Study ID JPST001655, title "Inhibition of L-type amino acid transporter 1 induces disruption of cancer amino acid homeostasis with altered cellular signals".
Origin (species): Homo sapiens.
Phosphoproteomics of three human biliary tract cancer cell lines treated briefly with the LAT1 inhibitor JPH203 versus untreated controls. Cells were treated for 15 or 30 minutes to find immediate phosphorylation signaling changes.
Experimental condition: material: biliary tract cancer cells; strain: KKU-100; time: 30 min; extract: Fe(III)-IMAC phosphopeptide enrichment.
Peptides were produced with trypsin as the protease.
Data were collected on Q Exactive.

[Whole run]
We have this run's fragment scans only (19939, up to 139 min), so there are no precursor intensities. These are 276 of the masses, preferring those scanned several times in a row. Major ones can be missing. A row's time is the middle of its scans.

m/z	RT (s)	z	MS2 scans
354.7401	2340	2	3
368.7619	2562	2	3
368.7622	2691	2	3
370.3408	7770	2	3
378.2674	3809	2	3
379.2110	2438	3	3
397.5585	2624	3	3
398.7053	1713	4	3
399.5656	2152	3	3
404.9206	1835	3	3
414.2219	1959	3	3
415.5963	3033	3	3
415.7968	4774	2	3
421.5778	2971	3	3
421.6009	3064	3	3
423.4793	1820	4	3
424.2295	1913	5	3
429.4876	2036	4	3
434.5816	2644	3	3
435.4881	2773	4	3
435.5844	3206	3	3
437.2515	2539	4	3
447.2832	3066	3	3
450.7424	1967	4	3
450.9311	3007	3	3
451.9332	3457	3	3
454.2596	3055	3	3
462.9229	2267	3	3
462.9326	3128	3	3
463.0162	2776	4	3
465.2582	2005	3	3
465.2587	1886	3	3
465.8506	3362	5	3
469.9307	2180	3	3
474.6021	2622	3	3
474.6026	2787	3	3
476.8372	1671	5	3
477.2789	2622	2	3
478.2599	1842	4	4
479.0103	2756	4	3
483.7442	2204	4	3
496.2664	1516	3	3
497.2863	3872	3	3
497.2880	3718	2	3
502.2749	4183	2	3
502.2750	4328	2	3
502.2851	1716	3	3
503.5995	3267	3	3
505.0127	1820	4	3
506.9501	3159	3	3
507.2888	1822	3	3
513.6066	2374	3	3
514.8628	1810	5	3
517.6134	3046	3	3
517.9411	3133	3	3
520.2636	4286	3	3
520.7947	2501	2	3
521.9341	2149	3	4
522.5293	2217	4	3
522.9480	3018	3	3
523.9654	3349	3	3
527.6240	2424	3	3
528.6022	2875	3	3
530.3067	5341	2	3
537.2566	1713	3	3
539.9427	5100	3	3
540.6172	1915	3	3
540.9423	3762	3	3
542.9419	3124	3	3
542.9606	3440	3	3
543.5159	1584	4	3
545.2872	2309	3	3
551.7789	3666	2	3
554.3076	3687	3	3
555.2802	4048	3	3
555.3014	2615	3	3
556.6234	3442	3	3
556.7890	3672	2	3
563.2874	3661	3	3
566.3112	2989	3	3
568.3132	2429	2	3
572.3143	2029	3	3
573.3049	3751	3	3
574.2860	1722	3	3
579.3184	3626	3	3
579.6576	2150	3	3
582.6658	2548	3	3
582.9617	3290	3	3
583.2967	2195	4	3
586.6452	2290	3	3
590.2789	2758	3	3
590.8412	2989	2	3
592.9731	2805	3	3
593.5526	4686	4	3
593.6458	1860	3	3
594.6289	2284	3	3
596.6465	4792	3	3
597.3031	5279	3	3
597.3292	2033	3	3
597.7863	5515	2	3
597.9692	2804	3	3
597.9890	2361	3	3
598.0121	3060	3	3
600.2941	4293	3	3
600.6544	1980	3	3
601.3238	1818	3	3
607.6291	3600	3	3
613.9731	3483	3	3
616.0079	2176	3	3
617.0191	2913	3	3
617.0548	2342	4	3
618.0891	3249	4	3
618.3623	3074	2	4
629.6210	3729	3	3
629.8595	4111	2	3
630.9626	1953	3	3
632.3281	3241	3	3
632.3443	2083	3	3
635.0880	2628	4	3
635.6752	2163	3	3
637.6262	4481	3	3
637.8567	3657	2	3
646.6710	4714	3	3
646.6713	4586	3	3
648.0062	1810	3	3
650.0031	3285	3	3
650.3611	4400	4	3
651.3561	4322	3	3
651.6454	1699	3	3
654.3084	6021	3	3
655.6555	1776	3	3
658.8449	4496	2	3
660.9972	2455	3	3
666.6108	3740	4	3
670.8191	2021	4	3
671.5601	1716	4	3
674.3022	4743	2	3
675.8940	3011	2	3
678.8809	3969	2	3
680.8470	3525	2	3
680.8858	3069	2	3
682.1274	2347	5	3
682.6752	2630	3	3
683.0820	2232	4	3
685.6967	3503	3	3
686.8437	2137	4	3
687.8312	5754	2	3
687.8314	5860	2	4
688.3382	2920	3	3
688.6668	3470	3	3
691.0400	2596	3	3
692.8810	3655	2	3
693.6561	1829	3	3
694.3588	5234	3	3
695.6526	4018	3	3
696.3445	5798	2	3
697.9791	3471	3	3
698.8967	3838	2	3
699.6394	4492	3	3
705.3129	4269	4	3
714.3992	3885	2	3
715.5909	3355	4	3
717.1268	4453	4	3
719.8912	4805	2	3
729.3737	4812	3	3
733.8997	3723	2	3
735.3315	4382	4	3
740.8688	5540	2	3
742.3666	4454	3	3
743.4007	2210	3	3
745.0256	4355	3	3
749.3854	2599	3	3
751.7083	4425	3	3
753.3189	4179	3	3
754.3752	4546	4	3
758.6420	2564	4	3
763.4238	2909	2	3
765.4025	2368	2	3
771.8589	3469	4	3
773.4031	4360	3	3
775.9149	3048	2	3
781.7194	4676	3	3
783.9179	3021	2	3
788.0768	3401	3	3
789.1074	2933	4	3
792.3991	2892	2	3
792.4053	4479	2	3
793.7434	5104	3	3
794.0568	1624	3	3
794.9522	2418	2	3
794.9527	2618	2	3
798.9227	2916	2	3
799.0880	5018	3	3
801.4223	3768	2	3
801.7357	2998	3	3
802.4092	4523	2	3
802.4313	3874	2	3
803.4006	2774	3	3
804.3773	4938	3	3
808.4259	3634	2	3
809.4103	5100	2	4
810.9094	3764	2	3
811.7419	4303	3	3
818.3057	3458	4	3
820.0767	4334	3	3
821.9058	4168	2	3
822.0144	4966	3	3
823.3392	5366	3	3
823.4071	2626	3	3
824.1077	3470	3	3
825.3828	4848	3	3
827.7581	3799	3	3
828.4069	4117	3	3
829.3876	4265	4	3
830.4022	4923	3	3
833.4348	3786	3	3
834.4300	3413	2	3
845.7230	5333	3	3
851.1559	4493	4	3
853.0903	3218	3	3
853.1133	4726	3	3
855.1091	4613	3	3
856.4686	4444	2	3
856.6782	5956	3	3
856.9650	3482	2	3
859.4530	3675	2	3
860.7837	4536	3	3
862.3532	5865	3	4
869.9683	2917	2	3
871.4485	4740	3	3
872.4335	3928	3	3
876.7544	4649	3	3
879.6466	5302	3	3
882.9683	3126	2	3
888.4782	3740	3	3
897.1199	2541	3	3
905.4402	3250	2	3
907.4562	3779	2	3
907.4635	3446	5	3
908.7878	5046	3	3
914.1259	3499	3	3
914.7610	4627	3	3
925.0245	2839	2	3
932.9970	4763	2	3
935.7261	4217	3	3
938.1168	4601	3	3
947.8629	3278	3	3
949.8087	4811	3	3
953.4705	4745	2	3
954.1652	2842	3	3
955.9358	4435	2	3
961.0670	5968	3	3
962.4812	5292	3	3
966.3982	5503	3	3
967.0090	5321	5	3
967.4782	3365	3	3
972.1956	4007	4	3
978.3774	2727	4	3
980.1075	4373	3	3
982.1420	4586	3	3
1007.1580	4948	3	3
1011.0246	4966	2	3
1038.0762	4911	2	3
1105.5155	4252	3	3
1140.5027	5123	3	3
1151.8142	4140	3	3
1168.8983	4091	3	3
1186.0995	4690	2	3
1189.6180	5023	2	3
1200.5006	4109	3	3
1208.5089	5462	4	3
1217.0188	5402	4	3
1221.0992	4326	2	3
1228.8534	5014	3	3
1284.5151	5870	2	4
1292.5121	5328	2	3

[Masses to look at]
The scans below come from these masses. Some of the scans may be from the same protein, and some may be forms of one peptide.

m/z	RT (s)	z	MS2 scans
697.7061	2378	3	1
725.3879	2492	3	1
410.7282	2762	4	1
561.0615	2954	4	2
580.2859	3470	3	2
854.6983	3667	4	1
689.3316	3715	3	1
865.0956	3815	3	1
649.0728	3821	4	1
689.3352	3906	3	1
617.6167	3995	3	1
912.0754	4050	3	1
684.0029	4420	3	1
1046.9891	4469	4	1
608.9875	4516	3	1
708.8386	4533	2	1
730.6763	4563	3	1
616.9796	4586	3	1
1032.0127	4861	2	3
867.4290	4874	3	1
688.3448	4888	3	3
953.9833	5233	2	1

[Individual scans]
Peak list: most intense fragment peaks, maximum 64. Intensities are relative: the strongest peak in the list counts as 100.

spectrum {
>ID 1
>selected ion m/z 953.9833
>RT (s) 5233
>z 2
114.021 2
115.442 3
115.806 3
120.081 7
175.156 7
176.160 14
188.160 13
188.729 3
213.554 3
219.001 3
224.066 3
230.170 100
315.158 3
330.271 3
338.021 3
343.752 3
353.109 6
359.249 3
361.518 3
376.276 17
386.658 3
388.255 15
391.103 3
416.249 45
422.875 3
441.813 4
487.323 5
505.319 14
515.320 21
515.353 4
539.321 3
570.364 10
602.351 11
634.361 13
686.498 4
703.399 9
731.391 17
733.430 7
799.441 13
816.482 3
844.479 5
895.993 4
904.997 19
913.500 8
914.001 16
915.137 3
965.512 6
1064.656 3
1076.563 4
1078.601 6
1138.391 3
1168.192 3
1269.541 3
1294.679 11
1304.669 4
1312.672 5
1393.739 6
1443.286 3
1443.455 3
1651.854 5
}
Assignments: 230.170 = cleaved tag, 416.249 = b_1, 515.320 = b_2, 904.997 = prec-H3PO4++, 376.276 = y_1, 731.391 = b_4, 388.255 = a_1, 505.319 = y_2, 634.361 = y_3, 602.351 = b_3, 1294.679 = y_9-H3PO4, 703.399 = a_4, 913.500 = b_6-H3PO4, 733.430 = y_4, 1078.601 = y_7-H3PO4, 1393.739 = y_10-H3PO4, 965.512 = y_6-H3PO4, 844.479 = b_5, 487.323 = a_2, 1076.563 = b_7-H3PO4, 1304.669 = b_9-H3PO4, 816.482 = a_5, 359.249 = y_1-NH3
Suggested sequence: [TMT6plex]-WVSELS[Phospho]YVEEK[TMT6plex] [99%]
Protein: Pericentriolar material 1 protein (PCM1, Q15154)

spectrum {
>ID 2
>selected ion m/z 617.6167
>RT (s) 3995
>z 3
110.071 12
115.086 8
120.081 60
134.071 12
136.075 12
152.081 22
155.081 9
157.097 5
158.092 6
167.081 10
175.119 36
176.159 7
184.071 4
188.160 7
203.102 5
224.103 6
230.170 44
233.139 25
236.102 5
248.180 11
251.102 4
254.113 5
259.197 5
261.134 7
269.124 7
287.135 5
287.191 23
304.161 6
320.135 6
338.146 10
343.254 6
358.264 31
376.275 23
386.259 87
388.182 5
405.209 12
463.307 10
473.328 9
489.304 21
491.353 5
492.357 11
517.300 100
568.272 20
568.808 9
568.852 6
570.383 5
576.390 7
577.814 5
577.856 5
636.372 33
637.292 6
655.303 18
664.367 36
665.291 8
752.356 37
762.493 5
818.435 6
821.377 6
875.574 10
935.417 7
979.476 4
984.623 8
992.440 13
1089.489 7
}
Assignments: 517.300 = b_3, 386.259 = b_2, 120.081 = imm(F), 230.170 = cleaved tag, 752.356 = y_6, 664.367 = b_4, 175.119 = y_1, 636.372 = a_4, 358.264 = a_2, 287.191 = b_1, 489.304 = a_3, 568.272 = y_4, 655.303 = y_5, 992.440 = y_9-H3PO4, 136.075 = imm(Y), 405.209 = y_3, 155.081 = internal-PG, 1089.489 = y_10-H3PO4, 269.124 = internal-PGN, 935.417 = y_8-H3PO4, 637.292 = y_5-H2O, 158.092 = y_1-NH3, 304.161 = y_2, 821.377 = y_7-H3PO4, 818.435 = b_6, 287.135 = y_2-NH3, 388.182 = y_3-NH3, 259.197 = a_1, 251.102 = internal-SY
Suggested sequence: [TMT6plex]-GVMFPGNS[Phospho]PSYTER [99%]
Protein: Serine/threonine-protein phosphatase 4 regulatory subunit 2 (PPP4R2, Q9NY27)

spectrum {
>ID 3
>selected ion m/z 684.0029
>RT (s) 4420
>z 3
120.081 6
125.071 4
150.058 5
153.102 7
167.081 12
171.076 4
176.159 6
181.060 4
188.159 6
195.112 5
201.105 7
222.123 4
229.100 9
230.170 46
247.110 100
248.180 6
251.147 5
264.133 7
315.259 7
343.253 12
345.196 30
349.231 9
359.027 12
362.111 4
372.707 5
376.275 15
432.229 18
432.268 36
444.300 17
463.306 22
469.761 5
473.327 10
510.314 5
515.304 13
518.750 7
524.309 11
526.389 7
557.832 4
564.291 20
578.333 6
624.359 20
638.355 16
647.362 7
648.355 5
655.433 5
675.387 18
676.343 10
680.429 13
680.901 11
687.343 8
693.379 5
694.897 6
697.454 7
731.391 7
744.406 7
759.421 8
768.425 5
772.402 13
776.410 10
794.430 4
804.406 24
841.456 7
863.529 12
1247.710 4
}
Assignments: 247.110 = y_2, 230.170 = cleaved tag, 432.268 = b_6-H3PO4++, 564.291 = b_8-H2O++, 444.300 = b_2, 638.355 = b_10-H3PO4++, 680.429 = b_4-NH3, 343.253 = b_1, 863.529 = b_6-H3PO4, 524.309 = b_8-H3PO4++, 349.231 = b_4++, 229.100 = y_2-H2O, 759.421 = b_12-H3PO4++, 687.343 = b_10++, 697.454 = b_4, 315.259 = a_1, 694.897 = b_11-H3PO4++, 150.058 = y_1, 362.111 = internal-PS[Phospho]P
Suggested sequence: [TMT6plex]-LTPRPS[Phospho]PSPMIESTPM [90%]
Protein: Transcription elongation factor SPT6 (SUPT6H, Q7KZ85)

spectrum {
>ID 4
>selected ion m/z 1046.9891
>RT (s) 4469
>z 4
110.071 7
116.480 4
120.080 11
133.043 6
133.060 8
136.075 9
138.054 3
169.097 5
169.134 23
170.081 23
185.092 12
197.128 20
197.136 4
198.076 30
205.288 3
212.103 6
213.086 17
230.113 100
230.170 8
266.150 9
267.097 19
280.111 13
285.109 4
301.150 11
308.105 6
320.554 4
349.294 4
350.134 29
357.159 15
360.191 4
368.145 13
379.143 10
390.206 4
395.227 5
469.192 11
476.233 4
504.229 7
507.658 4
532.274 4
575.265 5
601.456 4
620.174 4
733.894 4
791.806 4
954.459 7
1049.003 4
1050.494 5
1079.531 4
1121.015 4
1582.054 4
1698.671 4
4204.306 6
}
Assignments: no ion series assigned
Suggested sequence: not identified

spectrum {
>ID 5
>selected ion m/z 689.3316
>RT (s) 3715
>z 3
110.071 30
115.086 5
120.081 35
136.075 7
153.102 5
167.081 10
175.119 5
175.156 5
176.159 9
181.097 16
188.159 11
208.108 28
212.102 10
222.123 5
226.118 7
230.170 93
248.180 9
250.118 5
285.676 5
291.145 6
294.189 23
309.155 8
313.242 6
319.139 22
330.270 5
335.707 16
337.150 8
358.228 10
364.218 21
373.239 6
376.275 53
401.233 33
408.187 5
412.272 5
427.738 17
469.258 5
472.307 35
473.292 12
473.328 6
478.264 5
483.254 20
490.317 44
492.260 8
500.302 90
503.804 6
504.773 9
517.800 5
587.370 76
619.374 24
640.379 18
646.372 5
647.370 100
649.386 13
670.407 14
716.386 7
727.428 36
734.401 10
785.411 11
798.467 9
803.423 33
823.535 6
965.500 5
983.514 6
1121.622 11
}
Assignments: 647.370 = b_4, 230.170 = cleaved tag, 500.302 = b_3, 587.370 = y_3, 376.275 = y_1, 490.317 = y_2, 727.428 = y_5-H3PO4, 472.307 = a_3, 120.081 = imm(F), 401.233 = b_2, 803.423 = b_6-H3PO4, 619.374 = a_4, 294.189 = y_3++, 364.218 = y_5-H3PO4++, 335.707 = y_4-H3PO4++, 670.407 = y_4-H3PO4, 473.292 = y_2-NH3, 734.401 = b_5, 212.102 = internal-PN, 798.467 = y_6-H3PO4, 716.386 = b_5-H2O, 373.239 = a_2, 285.676 = y_3-NH3++
Suggested sequence: [TMT6plex]-GNVFSS[Phospho]PTAAGT[Phospho]PNK[TMT6plex] [95%]; [TMT6plex]-GNVFSSPT[Phospho]AAGT[Phospho]PNK[TMT6plex] [5%]
Protein: Caldesmon (CALD1, Q05682)

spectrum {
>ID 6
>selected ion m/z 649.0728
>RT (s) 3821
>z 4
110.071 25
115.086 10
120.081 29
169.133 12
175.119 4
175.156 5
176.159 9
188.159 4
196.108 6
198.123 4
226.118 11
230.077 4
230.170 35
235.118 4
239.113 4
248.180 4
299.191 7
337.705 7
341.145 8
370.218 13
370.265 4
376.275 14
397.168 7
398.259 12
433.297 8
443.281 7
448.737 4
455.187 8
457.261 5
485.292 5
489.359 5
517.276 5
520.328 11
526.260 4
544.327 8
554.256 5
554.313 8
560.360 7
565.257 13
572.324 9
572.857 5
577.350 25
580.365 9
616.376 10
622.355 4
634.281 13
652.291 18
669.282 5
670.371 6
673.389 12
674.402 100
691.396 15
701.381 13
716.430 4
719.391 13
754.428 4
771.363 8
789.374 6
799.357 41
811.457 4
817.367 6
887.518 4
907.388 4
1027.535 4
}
Assignments: 674.402 = y_5, 799.357 = b_5-H2O, 230.170 = cleaved tag, 120.081 = imm(F), 110.071 = imm(H), 577.350 = y_4, 652.291 = b_4-H2O, 376.275 = y_1, 565.257 = b_3-H2O, 719.391 = b_5-H3PO4, 398.259 = b_2-H3PO4, 226.118 = internal-PQ, 520.328 = y_3, 572.324 = b_4-H3PO4, 341.145 = internal-PQD, 433.297 = y_2, 455.187 = internal-PQDN, 337.705 = y_5++, 397.168 = b_1, 789.374 = a_5, 817.367 = b_5, 554.256 = internal-PQDNV, 485.292 = b_3-H3PO4, 669.282 = internal-PQDNVD, 239.113 = internal-TH, 1027.535 = y_8, 198.123 = internal-PQ-CO, 235.118 = internal-HP, 811.457 = y_6, 230.077 = internal-DN
Suggested sequence: [TMT6plex]-S[Phospho]VSSFPVPQDNVDTHPGSGK[TMT6plex] [99%]
Protein: Autophagy-related protein 16-1 (ATG16L1, Q676U5)

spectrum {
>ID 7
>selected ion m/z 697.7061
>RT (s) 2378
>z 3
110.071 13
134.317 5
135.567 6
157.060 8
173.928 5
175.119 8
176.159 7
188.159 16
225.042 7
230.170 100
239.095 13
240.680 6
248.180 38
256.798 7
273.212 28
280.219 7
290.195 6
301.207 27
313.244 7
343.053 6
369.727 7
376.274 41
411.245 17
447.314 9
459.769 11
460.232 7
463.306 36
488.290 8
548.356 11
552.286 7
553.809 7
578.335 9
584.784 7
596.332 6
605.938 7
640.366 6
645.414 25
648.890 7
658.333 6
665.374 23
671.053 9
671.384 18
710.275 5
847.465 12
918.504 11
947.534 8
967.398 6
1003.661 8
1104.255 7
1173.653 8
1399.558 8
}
Assignments: 230.170 = cleaved tag, 376.274 = y_1, 273.212 = a_1, 301.207 = b_1, 645.414 = y_4, 411.245 = b_6-H3PO4++, 548.356 = y_3, 459.769 = b_7-H3PO4++, 447.314 = y_2, 947.534 = y_8, 369.727 = b_5++, 460.232 = b_6++
Suggested sequence: [TMT6plex]-APPSRT[Phospho]PQSGSAPTAK[TMT6plex] [95%]; [TMT6plex]-APPS[Phospho]RTPQSGSAPTAK[TMT6plex] [5%]
Protein: Coiled-coil and C2 domain-containing protein 1A (CC2D1A, Q6P1N0)

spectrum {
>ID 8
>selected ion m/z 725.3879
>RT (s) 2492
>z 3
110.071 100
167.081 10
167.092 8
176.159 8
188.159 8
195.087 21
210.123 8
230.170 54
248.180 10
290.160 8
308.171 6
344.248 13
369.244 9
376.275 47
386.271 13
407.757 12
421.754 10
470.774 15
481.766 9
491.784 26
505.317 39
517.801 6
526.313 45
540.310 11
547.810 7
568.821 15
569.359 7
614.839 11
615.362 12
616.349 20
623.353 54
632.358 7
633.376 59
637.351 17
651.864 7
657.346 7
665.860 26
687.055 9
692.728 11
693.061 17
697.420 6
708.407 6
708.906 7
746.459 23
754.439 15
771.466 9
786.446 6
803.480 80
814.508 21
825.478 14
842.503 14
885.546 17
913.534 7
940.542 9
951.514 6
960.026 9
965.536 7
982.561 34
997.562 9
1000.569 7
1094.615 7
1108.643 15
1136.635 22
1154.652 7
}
Assignments: 110.071 = imm(H), 803.480 = y_5, 633.376 = y_3, 230.170 = cleaved tag, 376.275 = y_1, 505.317 = y_2, 982.561 = b_8-H3PO4, 665.860 = b_12-H3PO4++, 491.784 = b_8-H3PO4++, 746.459 = y_4, 1136.635 = b_10-H3PO4, 195.087 = internal-GH, 814.508 = a_6, 616.349 = y_3-NH3, 637.351 = b_11-H3PO4++, 885.546 = a_7, 693.061 = prec-H3PO4+++ isotope, 568.821 = b_10-H3PO4++, 754.439 = b_5-NH3, 470.774 = y_6++, 842.503 = b_6, 825.478 = b_6-NH3, 386.271 = b_1, 615.362 = y_3-H2O, 540.310 = b_9-H3PO4++, 692.728 = prec-H3PO4+++, 421.754 = b_6++, 997.562 = y_7, 940.542 = y_6, 771.466 = b_5, 167.092 = internal-GH-CO, 547.810 = y_8++, 569.359 = b_3-NH3, 913.534 = b_7, 1094.615 = y_8, 697.420 = b_4-NH3, 308.171 = internal-HGI
Suggested sequence: [TMT6plex]-RVTQGAAS[Phospho]PGHGIQEK[TMT6plex] [99%]
Protein: Sp110 nuclear body protein (SP110, Q9HB58)

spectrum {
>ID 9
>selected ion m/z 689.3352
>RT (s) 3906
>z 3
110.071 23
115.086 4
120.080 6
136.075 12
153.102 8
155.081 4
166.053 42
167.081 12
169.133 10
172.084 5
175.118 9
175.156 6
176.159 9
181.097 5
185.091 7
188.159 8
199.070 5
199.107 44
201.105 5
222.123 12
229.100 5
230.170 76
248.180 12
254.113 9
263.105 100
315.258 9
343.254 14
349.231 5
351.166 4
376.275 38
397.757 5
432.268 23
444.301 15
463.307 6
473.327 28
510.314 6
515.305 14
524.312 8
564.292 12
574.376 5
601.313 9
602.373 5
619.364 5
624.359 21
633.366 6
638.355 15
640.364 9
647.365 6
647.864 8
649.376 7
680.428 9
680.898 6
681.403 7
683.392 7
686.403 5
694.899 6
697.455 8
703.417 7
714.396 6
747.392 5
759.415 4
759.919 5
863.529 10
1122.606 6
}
Against scan 3, this peptide measures about 16.00 Da heavier. The peaks in common include scan 3's b_1, b_2, b_4 and b_4++. Moved by the same mass: scan 3's y_1 to 166.053, y_2 to 263.105.
Assignments: 263.105 = y_2, 230.170 = cleaved tag, 199.107 = y_2-CH4SO, 166.053 = y_1, 432.268 = b_6-H3PO4++, 638.355 = b_10-H3PO4++, 444.301 = b_2, 343.254 = b_1, 564.292 = b_8-H2O++, 863.529 = b_6-H3PO4, 315.258 = a_1, 680.428 = b_4-NH3, 697.455 = b_4, 524.312 = b_8-H3PO4++, 694.899 = b_11-H3PO4++, 349.231 = b_4++, 759.919 = b_12-H3PO4++ isotope, 397.757 = b_5++, 759.415 = b_12-H3PO4++
Suggested sequence: [TMT6plex]-LTPRPS[Phospho]PSPMIESTPM[Oxidation] [75%]; none of these [25%]
Protein: Transcription elongation factor SPT6 (SUPT6H, Q7KZ85), if the peptide is right

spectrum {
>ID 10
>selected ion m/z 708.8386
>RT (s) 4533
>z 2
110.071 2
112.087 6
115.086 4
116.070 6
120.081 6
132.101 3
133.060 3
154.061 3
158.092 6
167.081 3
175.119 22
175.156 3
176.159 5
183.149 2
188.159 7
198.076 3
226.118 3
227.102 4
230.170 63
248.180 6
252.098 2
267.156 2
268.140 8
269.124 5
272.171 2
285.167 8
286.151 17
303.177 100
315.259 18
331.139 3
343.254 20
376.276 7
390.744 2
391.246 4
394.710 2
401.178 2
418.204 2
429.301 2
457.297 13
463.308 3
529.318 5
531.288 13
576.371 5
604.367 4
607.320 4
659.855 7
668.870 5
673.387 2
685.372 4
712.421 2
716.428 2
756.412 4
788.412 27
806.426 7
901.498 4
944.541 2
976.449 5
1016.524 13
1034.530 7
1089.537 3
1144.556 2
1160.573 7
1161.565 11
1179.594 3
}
Assignments: 303.177 = y_2, 230.170 = cleaved tag, 788.412 = b_5-H3PO4, 175.119 = y_1, 343.254 = b_1, 315.259 = a_1, 286.151 = y_2-NH3, 1016.524 = b_7-H3PO4, 457.297 = b_2, 531.288 = y_4, 285.167 = y_2-H2O, 659.855 = prec-H3PO4++, 158.092 = y_1-NH3, 120.081 = imm(F), 112.087 = imm(R-NH3), 976.449 = y_8-H3PO4, 576.371 = a_3, 901.498 = b_6-H3PO4, 604.367 = b_3, 401.178 = y_3-NH3, 673.387 = b_4-H3PO4, 429.301 = a_2, 418.204 = y_3
Suggested sequence: [TMT6plex]-INFS[Phospho]DLDQR [99%]
Protein: Pericentriolar material 1 protein (PCM1, Q15154)

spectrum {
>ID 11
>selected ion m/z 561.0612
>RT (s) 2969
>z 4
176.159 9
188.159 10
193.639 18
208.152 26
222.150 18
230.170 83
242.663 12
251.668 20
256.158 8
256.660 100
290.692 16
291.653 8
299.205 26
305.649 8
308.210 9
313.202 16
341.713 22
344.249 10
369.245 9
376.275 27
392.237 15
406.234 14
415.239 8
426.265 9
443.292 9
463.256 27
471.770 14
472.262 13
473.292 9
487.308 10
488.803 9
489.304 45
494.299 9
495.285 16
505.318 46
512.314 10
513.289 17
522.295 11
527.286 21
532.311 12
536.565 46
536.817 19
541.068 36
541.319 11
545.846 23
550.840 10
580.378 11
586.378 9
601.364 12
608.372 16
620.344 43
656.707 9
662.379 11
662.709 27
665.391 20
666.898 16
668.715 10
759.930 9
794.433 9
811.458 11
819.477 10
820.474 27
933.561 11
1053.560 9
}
Assignments: 256.660 = b_3-H3PO4++, 230.170 = cleaved tag, 505.318 = y_2, 536.565 = prec-H3PO4++++, 489.304 = y_4++, 620.344 = y_3, 376.275 = y_1, 463.256 = b_7-H3PO4++, 545.846 = y_5++, 341.713 = b_5-H3PO4++, 527.286 = b_8-H3PO4++, 536.817 = prec-H3PO4++++ isotope, 193.639 = b_1++, 222.150 = b_2++, 313.202 = b_4-H3PO4++, 666.898 = y_7++, 406.234 = b_6-H3PO4++, 601.364 = y_6-NH3++, 512.314 = b_3-H3PO4, 487.308 = y_2-H2O, 443.292 = b_2, 759.930 = y_9++, 426.265 = b_2-NH3, 586.378 = internal-IK[TMT6plex]D, 473.292 = internal-K[TMT6plex]D, 1053.560 = b_8-H3PO4, 305.649 = b_3++
Suggested sequence: [TMT6plex]-RGS[Phospho]IGENQIK[TMT6plex]DEK[TMT6plex] [99%]
Protein: a variant or close relative of Caldesmon (CALD1, Q05682)

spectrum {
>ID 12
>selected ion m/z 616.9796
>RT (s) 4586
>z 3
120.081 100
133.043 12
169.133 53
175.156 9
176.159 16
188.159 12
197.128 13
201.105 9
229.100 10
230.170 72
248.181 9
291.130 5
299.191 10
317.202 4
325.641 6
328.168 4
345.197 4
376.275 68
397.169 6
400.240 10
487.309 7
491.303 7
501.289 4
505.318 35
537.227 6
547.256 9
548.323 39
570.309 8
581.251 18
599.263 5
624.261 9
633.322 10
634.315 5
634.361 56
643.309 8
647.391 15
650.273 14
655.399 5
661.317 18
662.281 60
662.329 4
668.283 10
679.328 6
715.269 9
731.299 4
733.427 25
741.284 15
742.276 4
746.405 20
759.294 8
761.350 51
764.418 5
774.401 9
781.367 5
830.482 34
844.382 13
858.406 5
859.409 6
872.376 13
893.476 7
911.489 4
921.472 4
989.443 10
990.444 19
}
Assignments: 120.081 = imm(F), 230.170 = cleaved tag, 376.275 = y_1, 634.361 = y_3, 169.133 = internal-PV-CO, 505.318 = y_2, 830.482 = y_5, 733.427 = y_4, 661.317 = b_4-H3PO4, 581.251 = b_3-H2O, 741.284 = b_4-H2O, 197.128 = internal-PV, 872.376 = b_5, 844.382 = a_5, 133.043 = imm(C(cam)), 400.240 = b_2-H3PO4, 774.401 = b_5-H3PO4, 759.294 = b_4, 487.309 = y_2-H2O, 599.263 = b_3, 317.202 = b_1, 921.472 = b_6-H3PO4, 731.299 = a_4, 501.289 = b_3-H3PO4
Suggested sequence: [TMT6plex]-ST[Phospho]TC[Carbamidomethyl]LFPVEEK[TMT6plex] [60%]; [TMT6plex]-S[Phospho]TTC[Carbamidomethyl]LFPVEEK[TMT6plex] [40%]
Protein: Glutamine--fructose-6-phosphate aminotransferase [isomerizing] 1 (GFPT1, Q06210)

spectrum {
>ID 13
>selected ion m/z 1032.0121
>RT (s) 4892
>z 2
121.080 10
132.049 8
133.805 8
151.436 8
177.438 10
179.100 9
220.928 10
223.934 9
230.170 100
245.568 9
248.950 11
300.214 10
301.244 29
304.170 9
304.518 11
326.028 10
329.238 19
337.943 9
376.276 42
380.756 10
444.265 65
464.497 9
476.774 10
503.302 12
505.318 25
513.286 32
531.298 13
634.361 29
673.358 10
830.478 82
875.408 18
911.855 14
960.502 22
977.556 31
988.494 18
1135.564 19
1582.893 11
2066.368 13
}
Assignments: 230.170 = cleaved tag, 830.478 = y_5, 444.265 = b_2, 376.276 = y_1, 513.286 = b_3-H2O, 977.556 = y_6, 634.361 = y_3, 301.244 = a_1, 505.318 = y_2, 329.238 = b_1, 1135.564 = b_8-H3PO4, 988.494 = b_7-H3PO4, 875.408 = b_6-H3PO4, 531.298 = b_3, 503.302 = a_3
Suggested sequence: [TMT6plex]-VDST[Phospho]TC[Carbamidomethyl]LFPVEEK[TMT6plex] [60%]; [TMT6plex]-VDSTT[Phospho]C[Carbamidomethyl]LFPVEEK[TMT6plex] [25%]; [TMT6plex]-VDS[Phospho]TTC[Carbamidomethyl]LFPVEEK[TMT6plex] [10%]
Protein: Glutamine--fructose-6-phosphate aminotransferase [isomerizing] 1 (GFPT1, Q06210)

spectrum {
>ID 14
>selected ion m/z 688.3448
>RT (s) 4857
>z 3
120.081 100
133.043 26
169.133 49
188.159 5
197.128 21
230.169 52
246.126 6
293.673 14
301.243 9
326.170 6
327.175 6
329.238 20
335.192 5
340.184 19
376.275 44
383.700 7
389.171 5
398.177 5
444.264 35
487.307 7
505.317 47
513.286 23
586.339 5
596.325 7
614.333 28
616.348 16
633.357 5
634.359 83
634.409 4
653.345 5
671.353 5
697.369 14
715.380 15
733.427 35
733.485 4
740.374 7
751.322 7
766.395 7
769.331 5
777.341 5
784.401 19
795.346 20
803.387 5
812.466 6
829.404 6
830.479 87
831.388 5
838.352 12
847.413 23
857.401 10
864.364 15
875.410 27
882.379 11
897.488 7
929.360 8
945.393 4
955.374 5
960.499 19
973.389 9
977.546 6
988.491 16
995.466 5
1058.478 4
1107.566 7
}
Assignments: 120.081 = imm(F), 830.479 = y_5, 634.359 = y_3, 230.169 = cleaved tag, 169.133 = internal-PV-CO, 505.317 = y_2, 376.275 = y_1, 733.427 = y_4, 444.264 = b_2, 614.333 = b_4-H3PO4, 875.410 = b_6-H3PO4, 133.043 = imm(C(cam)), 513.286 = b_3-H3PO4, 197.128 = internal-PV, 795.346 = b_5-H2O, 329.238 = b_1, 988.491 = b_7-H3PO4, 616.348 = y_3-H2O, 715.380 = b_5-H3PO4, 973.389 = b_6, 301.243 = a_1, 487.307 = y_2-H2O, 326.170 = internal-PVE, 977.546 = y_6, 812.466 = y_5-H2O, 955.374 = b_6-H2O, 945.393 = a_6
Suggested sequence: [TMT6plex]-VDS[Phospho]TTC[Carbamidomethyl]LFPVEEK[TMT6plex] [90%]; [TMT6plex]-VDST[Phospho]TC[Carbamidomethyl]LFPVEEK[TMT6plex] [5%]
Protein: Glutamine--fructose-6-phosphate aminotransferase [isomerizing] 1 (GFPT1, Q06210)

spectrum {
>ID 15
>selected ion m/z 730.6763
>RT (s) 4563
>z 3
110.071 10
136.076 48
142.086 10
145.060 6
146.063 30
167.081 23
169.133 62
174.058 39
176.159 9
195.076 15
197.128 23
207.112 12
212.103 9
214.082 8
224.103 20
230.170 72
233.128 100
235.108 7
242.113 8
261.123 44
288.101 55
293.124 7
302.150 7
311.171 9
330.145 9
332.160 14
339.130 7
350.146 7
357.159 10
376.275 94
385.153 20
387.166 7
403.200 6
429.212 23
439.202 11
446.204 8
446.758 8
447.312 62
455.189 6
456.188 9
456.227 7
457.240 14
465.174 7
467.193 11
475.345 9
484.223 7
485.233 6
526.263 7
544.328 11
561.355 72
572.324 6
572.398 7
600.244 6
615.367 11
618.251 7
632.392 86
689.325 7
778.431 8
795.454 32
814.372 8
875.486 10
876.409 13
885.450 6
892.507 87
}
Assignments: 233.128 = internal-PY-CO, 376.275 = y_1, 892.507 = y_6, 632.392 = y_4, 230.170 = cleaved tag, 561.355 = y_3, 169.133 = internal-PV-CO, 447.312 = y_2, 288.101 = b_2, 136.076 = imm(Y), 261.123 = internal-PY, 174.058 = b_1, 795.454 = y_5, 146.063 = a_1, 197.128 = internal-PV, 385.153 = b_3, 224.103 = internal-PGS-H2O, 332.160 = internal-PYA, 207.112 = internal-YA-CO, 467.193 = b_4-NH3, 544.328 = y_3-NH3, 615.367 = y_4-NH3, 875.486 = y_6-NH3, 357.159 = a_3, 212.103 = internal-NP, 311.171 = internal-NPV, 242.113 = internal-PGS, 446.204 = internal-PYAN, 778.431 = y_5-NH3, 446.758 = y_6++, 484.223 = b_4, 456.227 = a_4, 235.108 = internal-YA, 485.233 = internal-PGSSGV, 145.060 = internal-GS
Suggested sequence: [Acetyl]-MNPVYS[Phospho]PGSSGVPYANAK[TMT6plex] [70%]; [Acetyl]-MNPVYSPGS[Phospho]SGVPYANAK[TMT6plex] [10%]; [Acetyl]-MNPVYSPGSS[Phospho]GVPYANAK[TMT6plex] [10%]
Protein: Myelin-associated neurite-outgrowth inhibitor (FAM168B, A1KXE4)

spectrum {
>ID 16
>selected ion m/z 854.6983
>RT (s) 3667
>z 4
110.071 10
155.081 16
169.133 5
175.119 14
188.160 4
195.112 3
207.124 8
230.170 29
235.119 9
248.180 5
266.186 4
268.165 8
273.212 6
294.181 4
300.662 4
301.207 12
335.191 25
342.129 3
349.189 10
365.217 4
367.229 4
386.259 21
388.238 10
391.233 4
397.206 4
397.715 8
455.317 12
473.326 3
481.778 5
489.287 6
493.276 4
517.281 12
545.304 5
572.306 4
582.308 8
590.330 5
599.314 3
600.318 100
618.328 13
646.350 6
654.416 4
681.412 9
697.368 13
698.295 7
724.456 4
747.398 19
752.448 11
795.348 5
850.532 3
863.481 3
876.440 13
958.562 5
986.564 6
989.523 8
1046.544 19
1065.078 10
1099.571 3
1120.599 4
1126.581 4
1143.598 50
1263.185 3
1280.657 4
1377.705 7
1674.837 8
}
Assignments: 600.318 = b_4-H3PO4, 1143.598 = y_10, 230.170 = cleaved tag, 747.398 = y_6, 1046.544 = y_9, 155.081 = internal-PG, 175.119 = y_1, 876.440 = y_7, 697.368 = b_5-H3PO4, 517.281 = b_3, 301.207 = b_1, 455.317 = internal-PK[TMT6plex], 752.448 = internal-PK[TMT6plex]PEA, 1065.078 = y_17++, 110.071 = imm(H), 388.238 = b_2, 235.119 = internal-PH, 681.412 = internal-PK[TMT6plex]PE, 207.124 = internal-PH-CO, 1674.837 = y_15, 989.523 = y_8, 268.165 = internal-PVA, 1377.705 = y_12, 698.295 = b_4, 489.287 = a_3, 273.212 = a_1, 646.350 = y_5, 590.330 = internal-PPPVAQ, 545.304 = y_4, 795.348 = b_5, 365.217 = internal-PPVA, 397.206 = internal-PGLE, 493.276 = internal-PPVAQ, 654.416 = internal-AQPK[TMT6plex], 1280.657 = y_11, 572.306 = y_10++, 1126.581 = y_10-NH3, 1120.599 = y_18-NH3++, 294.181 = internal-PPV, 391.233 = internal-PPPV, 195.112 = internal-PP, 850.532 = internal-PVAQPK[TMT6plex]
Suggested sequence: [TMT6plex]-ASET[Phospho]PPPVAQPK[TMT6plex]PEAPHPGLETTLQER [99%]
Protein: Coiled-coil and C2 domain-containing protein 1A (CC2D1A, Q6P1N0)

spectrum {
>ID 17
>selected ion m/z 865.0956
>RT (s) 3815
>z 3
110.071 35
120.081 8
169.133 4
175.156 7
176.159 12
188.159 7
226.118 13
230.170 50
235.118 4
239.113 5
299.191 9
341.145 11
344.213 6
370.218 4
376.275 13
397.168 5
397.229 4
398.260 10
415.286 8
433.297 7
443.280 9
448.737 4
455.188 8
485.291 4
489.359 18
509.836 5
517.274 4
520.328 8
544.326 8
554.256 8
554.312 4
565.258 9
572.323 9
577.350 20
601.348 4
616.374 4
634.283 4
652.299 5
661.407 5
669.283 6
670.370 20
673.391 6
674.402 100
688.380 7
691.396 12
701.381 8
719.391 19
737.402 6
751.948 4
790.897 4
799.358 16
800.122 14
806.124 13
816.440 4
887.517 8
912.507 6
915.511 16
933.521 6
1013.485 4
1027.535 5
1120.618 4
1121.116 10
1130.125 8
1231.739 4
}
Same neutral mass as scan 6, at another charge and at about the same time. Recurring here: that scan's b_1, y_1, y_2, y_3, y_4, y_5 and y_8.
Assignments: 674.402 = y_5, 230.170 = cleaved tag, 110.071 = imm(H), 577.350 = y_4, 719.391 = b_5-H3PO4, 799.358 = b_5-H2O, 915.511 = b_7-H3PO4, 376.275 = y_1, 226.118 = internal-PQ, 341.145 = internal-PQD, 398.260 = b_2-H3PO4, 565.258 = b_3-H2O, 572.323 = b_4-H3PO4, 520.328 = y_3, 415.286 = y_2-H2O, 120.081 = imm(F), 554.256 = internal-PQDNV, 455.188 = internal-PQDN, 433.297 = y_2, 669.283 = internal-PQDNVD, 912.507 = y_7, 1027.535 = y_8, 397.168 = b_1, 239.113 = internal-TH, 1013.485 = b_7, 816.440 = b_6-H3PO4, 397.229 = y_6-H2O++, 485.291 = b_3-H3PO4, 790.897 = y_13++, 235.118 = internal-HP
Suggested sequence: [TMT6plex]-S[Phospho]VSSFPVPQDNVDTHPGSGK[TMT6plex] [99%]
Protein: Autophagy-related protein 16-1 (ATG16L1, Q676U5)

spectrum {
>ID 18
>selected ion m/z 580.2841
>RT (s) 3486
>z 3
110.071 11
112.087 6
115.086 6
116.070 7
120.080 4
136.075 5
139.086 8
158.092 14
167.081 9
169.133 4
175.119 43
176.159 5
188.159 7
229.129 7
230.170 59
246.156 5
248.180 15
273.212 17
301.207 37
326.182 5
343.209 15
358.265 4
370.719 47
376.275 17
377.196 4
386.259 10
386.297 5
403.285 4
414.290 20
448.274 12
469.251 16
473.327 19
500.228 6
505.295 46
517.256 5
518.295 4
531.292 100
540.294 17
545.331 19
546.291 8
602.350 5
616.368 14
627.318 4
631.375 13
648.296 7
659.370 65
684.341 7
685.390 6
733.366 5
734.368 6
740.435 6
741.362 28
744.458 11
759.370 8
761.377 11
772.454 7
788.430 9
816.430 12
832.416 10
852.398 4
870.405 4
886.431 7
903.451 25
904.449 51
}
Assignments: 659.370 = b_5, 230.170 = cleaved tag, 505.295 = b_3, 175.119 = y_1, 301.207 = b_1, 741.362 = y_9-H3PO4, 273.212 = a_1, 469.251 = y_5-H3PO4, 343.209 = y_3, 158.092 = y_1-NH3, 631.375 = a_5, 448.274 = b_2, 744.458 = a_6, 684.341 = y_8-H3PO4, 772.454 = b_6, 229.129 = y_2-NH3, 112.087 = imm(R-NH3), 326.182 = y_3-NH3, 602.350 = b_4, 246.156 = y_2, 120.080 = imm(F), 627.318 = y_7-H3PO4
Suggested sequence: [TMT6plex]-AFGPGLQGGSAGS[Phospho]PAR [90%]
Protein: Filamin-A (FLNA, P21333)

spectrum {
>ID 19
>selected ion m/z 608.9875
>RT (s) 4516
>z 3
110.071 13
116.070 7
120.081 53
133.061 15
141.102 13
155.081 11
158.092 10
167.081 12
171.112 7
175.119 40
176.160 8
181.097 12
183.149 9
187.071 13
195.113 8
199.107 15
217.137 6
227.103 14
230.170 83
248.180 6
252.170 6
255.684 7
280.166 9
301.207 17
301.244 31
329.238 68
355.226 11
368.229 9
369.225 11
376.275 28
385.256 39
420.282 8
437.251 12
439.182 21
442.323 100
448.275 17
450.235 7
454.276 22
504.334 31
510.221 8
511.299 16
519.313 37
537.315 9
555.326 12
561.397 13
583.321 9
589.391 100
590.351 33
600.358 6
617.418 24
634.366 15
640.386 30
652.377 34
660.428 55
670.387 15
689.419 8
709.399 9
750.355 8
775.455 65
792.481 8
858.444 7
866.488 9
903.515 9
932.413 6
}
Assignments: 589.391 = b_3, 442.323 = b_2, 230.170 = cleaved tag, 329.238 = b_1, 775.455 = b_5, 660.428 = b_4, 120.081 = imm(F), 175.119 = y_1, 385.256 = y_3, 652.377 = y_6-H3PO4, 301.244 = a_1, 454.276 = y_4-H3PO4, 199.107 = internal-TP, 561.397 = a_3, 187.071 = internal-AD, 555.326 = y_5-H3PO4, 181.097 = internal-TP-H2O, 158.092 = y_1-NH3, 903.515 = b_6, 368.229 = y_3-NH3, 750.355 = y_6, 171.112 = internal-TP-CO
Suggested sequence: [TMT6plex]-VLFADQATPTS[Phospho]PIR [90%]
Protein: Filamin-A (FLNA, P21333)

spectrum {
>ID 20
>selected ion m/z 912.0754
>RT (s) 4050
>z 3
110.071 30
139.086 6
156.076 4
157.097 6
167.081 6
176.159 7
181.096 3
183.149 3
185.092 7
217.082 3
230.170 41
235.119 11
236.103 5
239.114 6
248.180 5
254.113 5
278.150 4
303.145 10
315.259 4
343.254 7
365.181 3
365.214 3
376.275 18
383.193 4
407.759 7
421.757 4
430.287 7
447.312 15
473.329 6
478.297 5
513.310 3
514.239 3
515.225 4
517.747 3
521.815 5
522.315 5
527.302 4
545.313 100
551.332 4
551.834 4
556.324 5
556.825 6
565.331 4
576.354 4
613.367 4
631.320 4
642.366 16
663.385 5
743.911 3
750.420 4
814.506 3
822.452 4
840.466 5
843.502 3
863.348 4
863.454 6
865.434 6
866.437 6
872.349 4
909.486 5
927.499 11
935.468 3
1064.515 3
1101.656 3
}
Assignments: 545.313 = b_3, 230.170 = cleaved tag, 110.071 = imm(H), 642.366 = b_4, 235.119 = internal-PH, 927.499 = b_7, 303.145 = y_2, 343.254 = b_1, 430.287 = b_2, 185.092 = internal-SP, 866.437 = y_7 isotope, 157.097 = internal-SP-CO, 167.081 = internal-SP-H2O, 865.434 = y_7, 239.114 = internal-TH, 840.466 = b_6, 909.486 = b_7-H2O, 383.193 = internal-PPTS, 315.259 = a_1, 631.320 = y_5, 527.302 = b_3-H2O, 515.225 = y_4-NH3, 822.452 = b_6-H2O, 514.239 = y_4-H2O
Suggested sequence: [TMT6plex]-LSDPPTSPSS[Phospho]PSQM[Oxidation]MPHVQTHF isolated at M+1 [40%]; [TMT6plex]-LSDPPTSPSSPS[Phospho]QM[Oxidation]MPHVQTHF isolated at M+1 [15%]; [TMT6plex]-LSDPPTSPS[Phospho]SPSQMM[Oxidation]PHVQTHF isolated at M+1 [10%]; [TMT6plex]-LSDPPTSPS[Phospho]SPSQM[Oxidation]MPHVQTHF isolated at M+1 [10%]; none of these [25%]
Protein: Myotubularin (MTM1, Q13496), if the peptide is right

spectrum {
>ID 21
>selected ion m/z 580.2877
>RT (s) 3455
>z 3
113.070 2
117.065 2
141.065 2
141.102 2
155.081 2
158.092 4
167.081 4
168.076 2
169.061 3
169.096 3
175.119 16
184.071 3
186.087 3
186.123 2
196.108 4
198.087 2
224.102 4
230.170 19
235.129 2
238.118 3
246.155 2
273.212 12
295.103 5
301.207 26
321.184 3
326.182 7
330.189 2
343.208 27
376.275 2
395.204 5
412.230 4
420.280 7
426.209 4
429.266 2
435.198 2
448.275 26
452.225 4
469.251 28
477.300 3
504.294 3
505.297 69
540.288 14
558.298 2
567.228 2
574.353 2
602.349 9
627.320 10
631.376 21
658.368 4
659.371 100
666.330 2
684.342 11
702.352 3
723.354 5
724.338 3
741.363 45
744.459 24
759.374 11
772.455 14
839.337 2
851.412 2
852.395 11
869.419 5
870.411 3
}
The same precursor as scan 18. Recurring here: scan 18's b_2, b_3, b_4, b_5, b_6, y_1, y_2 and y_3.
Assignments: 659.371 = b_5, 505.297 = b_3, 741.363 = y_9-H3PO4, 469.251 = y_5-H3PO4, 343.208 = y_3, 301.207 = b_1, 448.275 = b_2, 744.459 = a_6, 631.376 = a_5, 230.170 = cleaved tag, 175.119 = y_1, 772.455 = b_6, 540.288 = y_6-H3PO4, 273.212 = a_1, 684.342 = y_8-H3PO4, 627.320 = y_7-H3PO4, 602.349 = b_4, 420.280 = a_2, 326.182 = y_3-NH3, 869.419 = y_10-H3PO4, 158.092 = y_1-NH3, 412.230 = y_4-H3PO4, 477.300 = a_3, 169.096 = internal-PA, 186.087 = internal-QG, 567.228 = y_5, 839.337 = y_9, 155.081 = internal-GP, 141.102 = internal-PA-CO, 574.353 = a_4, 235.129 = y_5-H3PO4++, 246.155 = y_2
Suggested sequence: [TMT6plex]-AFGPGLQGGSAGS[Phospho]PAR [99%]
Protein: Filamin-A (FLNA, P21333)

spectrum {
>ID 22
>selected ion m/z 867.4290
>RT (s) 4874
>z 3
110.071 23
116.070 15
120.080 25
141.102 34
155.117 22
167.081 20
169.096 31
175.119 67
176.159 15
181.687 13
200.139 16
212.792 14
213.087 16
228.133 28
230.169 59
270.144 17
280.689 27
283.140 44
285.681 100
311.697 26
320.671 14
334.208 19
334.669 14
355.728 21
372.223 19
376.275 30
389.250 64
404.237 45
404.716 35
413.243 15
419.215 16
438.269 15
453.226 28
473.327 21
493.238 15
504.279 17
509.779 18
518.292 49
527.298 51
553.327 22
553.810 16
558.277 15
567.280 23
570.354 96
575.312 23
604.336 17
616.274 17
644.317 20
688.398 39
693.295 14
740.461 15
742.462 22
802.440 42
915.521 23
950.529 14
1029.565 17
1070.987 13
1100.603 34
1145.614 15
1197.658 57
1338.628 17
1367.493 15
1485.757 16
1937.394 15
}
Assignments: 285.681 = b_3-H3PO4++, 570.354 = b_3-H3PO4, 175.119 = y_1, 389.250 = y_3, 230.169 = cleaved tag, 1197.658 = y_11, 283.140 = internal-PAN, 802.440 = y_7, 688.398 = y_6, 141.102 = internal-PA-CO, 1100.603 = y_10, 169.096 = internal-PA, 453.226 = b_6-H2O++, 228.133 = internal-IN, 915.521 = y_8, 567.280 = b_8-NH3++, 575.312 = y_5, 334.208 = b_4-H3PO4++, 372.223 = y_3-NH3, 1029.565 = y_9, 504.279 = y_4, 200.139 = internal-IN-CO, 413.243 = b_6-H3PO4++, 334.669 = b_3++
Suggested sequence: [TMT6plex]-TRT[Phospho]PASINAT[Phospho]PANINLADLTR isolated at M+1 [35%]; [TMT6plex]-T[Phospho]RTPAS[Phospho]IN[Deamidated]ATPANINLADLTR [30%]; [TMT6plex]-T[Phospho]RTPASINAT[Phospho]PANINLADLTR isolated at M+1 [20%]; [TMT6plex]-TRT[Phospho]PAS[Phospho]INATPANINLADLTR isolated at M+1 [10%]
Protein: Transcription elongation factor SPT6 (SUPT6H, Q7KZ85)

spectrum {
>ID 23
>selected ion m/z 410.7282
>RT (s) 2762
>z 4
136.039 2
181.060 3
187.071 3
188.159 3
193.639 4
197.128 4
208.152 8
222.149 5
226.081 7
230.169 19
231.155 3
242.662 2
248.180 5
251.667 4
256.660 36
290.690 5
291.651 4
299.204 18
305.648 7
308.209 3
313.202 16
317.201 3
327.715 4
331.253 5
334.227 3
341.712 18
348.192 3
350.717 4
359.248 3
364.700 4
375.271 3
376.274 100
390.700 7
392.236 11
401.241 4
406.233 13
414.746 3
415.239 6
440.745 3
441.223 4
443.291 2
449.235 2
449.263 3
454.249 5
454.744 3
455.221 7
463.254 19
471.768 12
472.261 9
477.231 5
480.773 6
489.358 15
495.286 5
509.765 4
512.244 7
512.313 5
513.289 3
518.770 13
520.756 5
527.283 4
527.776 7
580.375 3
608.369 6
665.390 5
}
Compared with scan 11, the neutral mass is about 601.33 Da lighter. Recurring here: scan 11's b_1++, b_2, b_2++, b_3++ and y_1.
Assignments: 376.274 = y_1, 256.660 = b_3-H3PO4++, 230.169 = cleaved tag, 463.254 = b_7-H3PO4++, 341.712 = b_5-H3PO4++, 313.202 = b_4-H3PO4++, 489.358 = y_2, 305.648 = b_3++, 390.700 = b_5++, 455.221 = b_6++, 512.244 = b_7++, 222.149 = b_2++, 512.313 = b_3-H3PO4, 193.639 = b_1++, 527.283 = b_8-H3PO4++, 359.248 = y_1-NH3, 187.071 = internal-GE, 443.291 = b_2
Suggested sequence: [TMT6plex]-RGS[Phospho]IGENQIK[TMT6plex] [99%]
Protein: a variant or close relative of Caldesmon (CALD1, Q05682)

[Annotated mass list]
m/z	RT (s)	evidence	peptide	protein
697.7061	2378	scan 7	[TMT6plex]-APPSRT[Phospho]PQSGSAPTAK[TMT6plex] (site uncertain)	CC2D1A
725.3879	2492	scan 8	[TMT6plex]-RVTQGAAS[Phospho]PGHGIQEK[TMT6plex]	SP110
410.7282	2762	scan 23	[TMT6plex]-RGS[Phospho]IGENQIK[TMT6plex]	a variant or close relative of CALD1
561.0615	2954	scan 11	[TMT6plex]-RGS[Phospho]IGENQIK[TMT6plex]DEK[TMT6plex]	a variant or close relative of CALD1
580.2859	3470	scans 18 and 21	[TMT6plex]-AFGPGLQGGSAGS[Phospho]PAR	FLNA
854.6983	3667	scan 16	[TMT6plex]-ASET[Phospho]PPPVAQPK[TMT6plex]PEAPHPGLETTLQER	CC2D1A
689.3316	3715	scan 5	[TMT6plex]-GNVFSS[Phospho]PTAAGT[Phospho]PNK[TMT6plex] (site uncertain)	CALD1
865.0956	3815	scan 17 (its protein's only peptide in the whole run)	[TMT6plex]-S[Phospho]VSSFPVPQDNVDTHPGSGK[TMT6plex]	ATG16L1 (rests on one peptide)
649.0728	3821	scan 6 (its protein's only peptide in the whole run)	[TMT6plex]-S[Phospho]VSSFPVPQDNVDTHPGSGK[TMT6plex]	ATG16L1 (rests on one peptide)
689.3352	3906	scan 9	[TMT6plex]-LTPRPS[Phospho]PSPMIESTPM[Oxidation] (uncertain)	SUPT6H, if the peptide is right
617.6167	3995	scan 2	[TMT6plex]-GVMFPGNS[Phospho]PSYTER	PPP4R2
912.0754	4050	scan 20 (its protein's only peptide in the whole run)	[TMT6plex]-LSDPPTSPSS[Phospho]PSQM[Oxidation]MPHVQTHF isolated at M+1 (only a guess)	MTM1, if the peptide is right (rests on one peptide)
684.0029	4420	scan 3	[TMT6plex]-LTPRPS[Phospho]PSPMIESTPM	SUPT6H
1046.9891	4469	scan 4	unassigned	-
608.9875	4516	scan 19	[TMT6plex]-VLFADQATPTS[Phospho]PIR	FLNA
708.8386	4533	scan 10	[TMT6plex]-INFS[Phospho]DLDQR	PCM1
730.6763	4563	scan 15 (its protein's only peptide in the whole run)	[Acetyl]-MNPVYS[Phospho]PGSSGVPYANAK[TMT6plex] (site uncertain)	FAM168B (rests on one peptide)
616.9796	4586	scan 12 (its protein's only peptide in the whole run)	[TMT6plex]-ST[Phospho]TC[Carbamidomethyl]LFPVEEK[TMT6plex] (site uncertain)	GFPT1 (rests on one peptide)
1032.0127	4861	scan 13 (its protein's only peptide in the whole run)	[TMT6plex]-VDST[Phospho]TC[Carbamidomethyl]LFPVEEK[TMT6plex] (site uncertain)	GFPT1 (rests on one peptide)
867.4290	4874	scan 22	[TMT6plex]-TRT[Phospho]PASINAT[Phospho]PANINLADLTR isolated at M+1 (modification uncertain)	SUPT6H
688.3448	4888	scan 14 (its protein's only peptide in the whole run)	[TMT6plex]-VDS[Phospho]TTC[Carbamidomethyl]LFPVEEK[TMT6plex] (site uncertain)	GFPT1 (rests on one peptide)
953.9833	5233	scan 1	[TMT6plex]-WVSELS[Phospho]YVEEK[TMT6plex]	PCM1

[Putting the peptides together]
- Scans 1 and 10: 2 peptides of Pericentriolar material 1 protein (PCM1, Q15154). These scans cover residues 107-115 and 986-996 of its 2024 residues.
- Scans 3 and 22: 2 peptides of Transcription elongation factor SPT6 (SUPT6H, Q7KZ85). These scans cover residues 1530-1550 and 1696-1711 of its 1726 residues. Scan 9 may belong here too.
- Scans 5, 11 and 23: 3 peptides of Caldesmon (CALD1, Q05682) or of its close relatives.
- Scans 7 and 16: 2 peptides of Coiled-coil and C2 domain-containing protein 1A (CC2D1A, Q6P1N0). These scans cover residues 117-143 and 465-480 of its 951 residues.
- Scans 12, 13 and 14: 2 peptides of Glutamine--fructose-6-phosphate aminotransferase [isomerizing] 1 (GFPT1, Q06210). These scans cover residues 259-271 of its 699 residues.
- Scans 18, 19 and 21: 2 peptides of Filamin-A (FLNA, P21333). These scans cover residues 850-863 and 1072-1087 of its 2647 residues.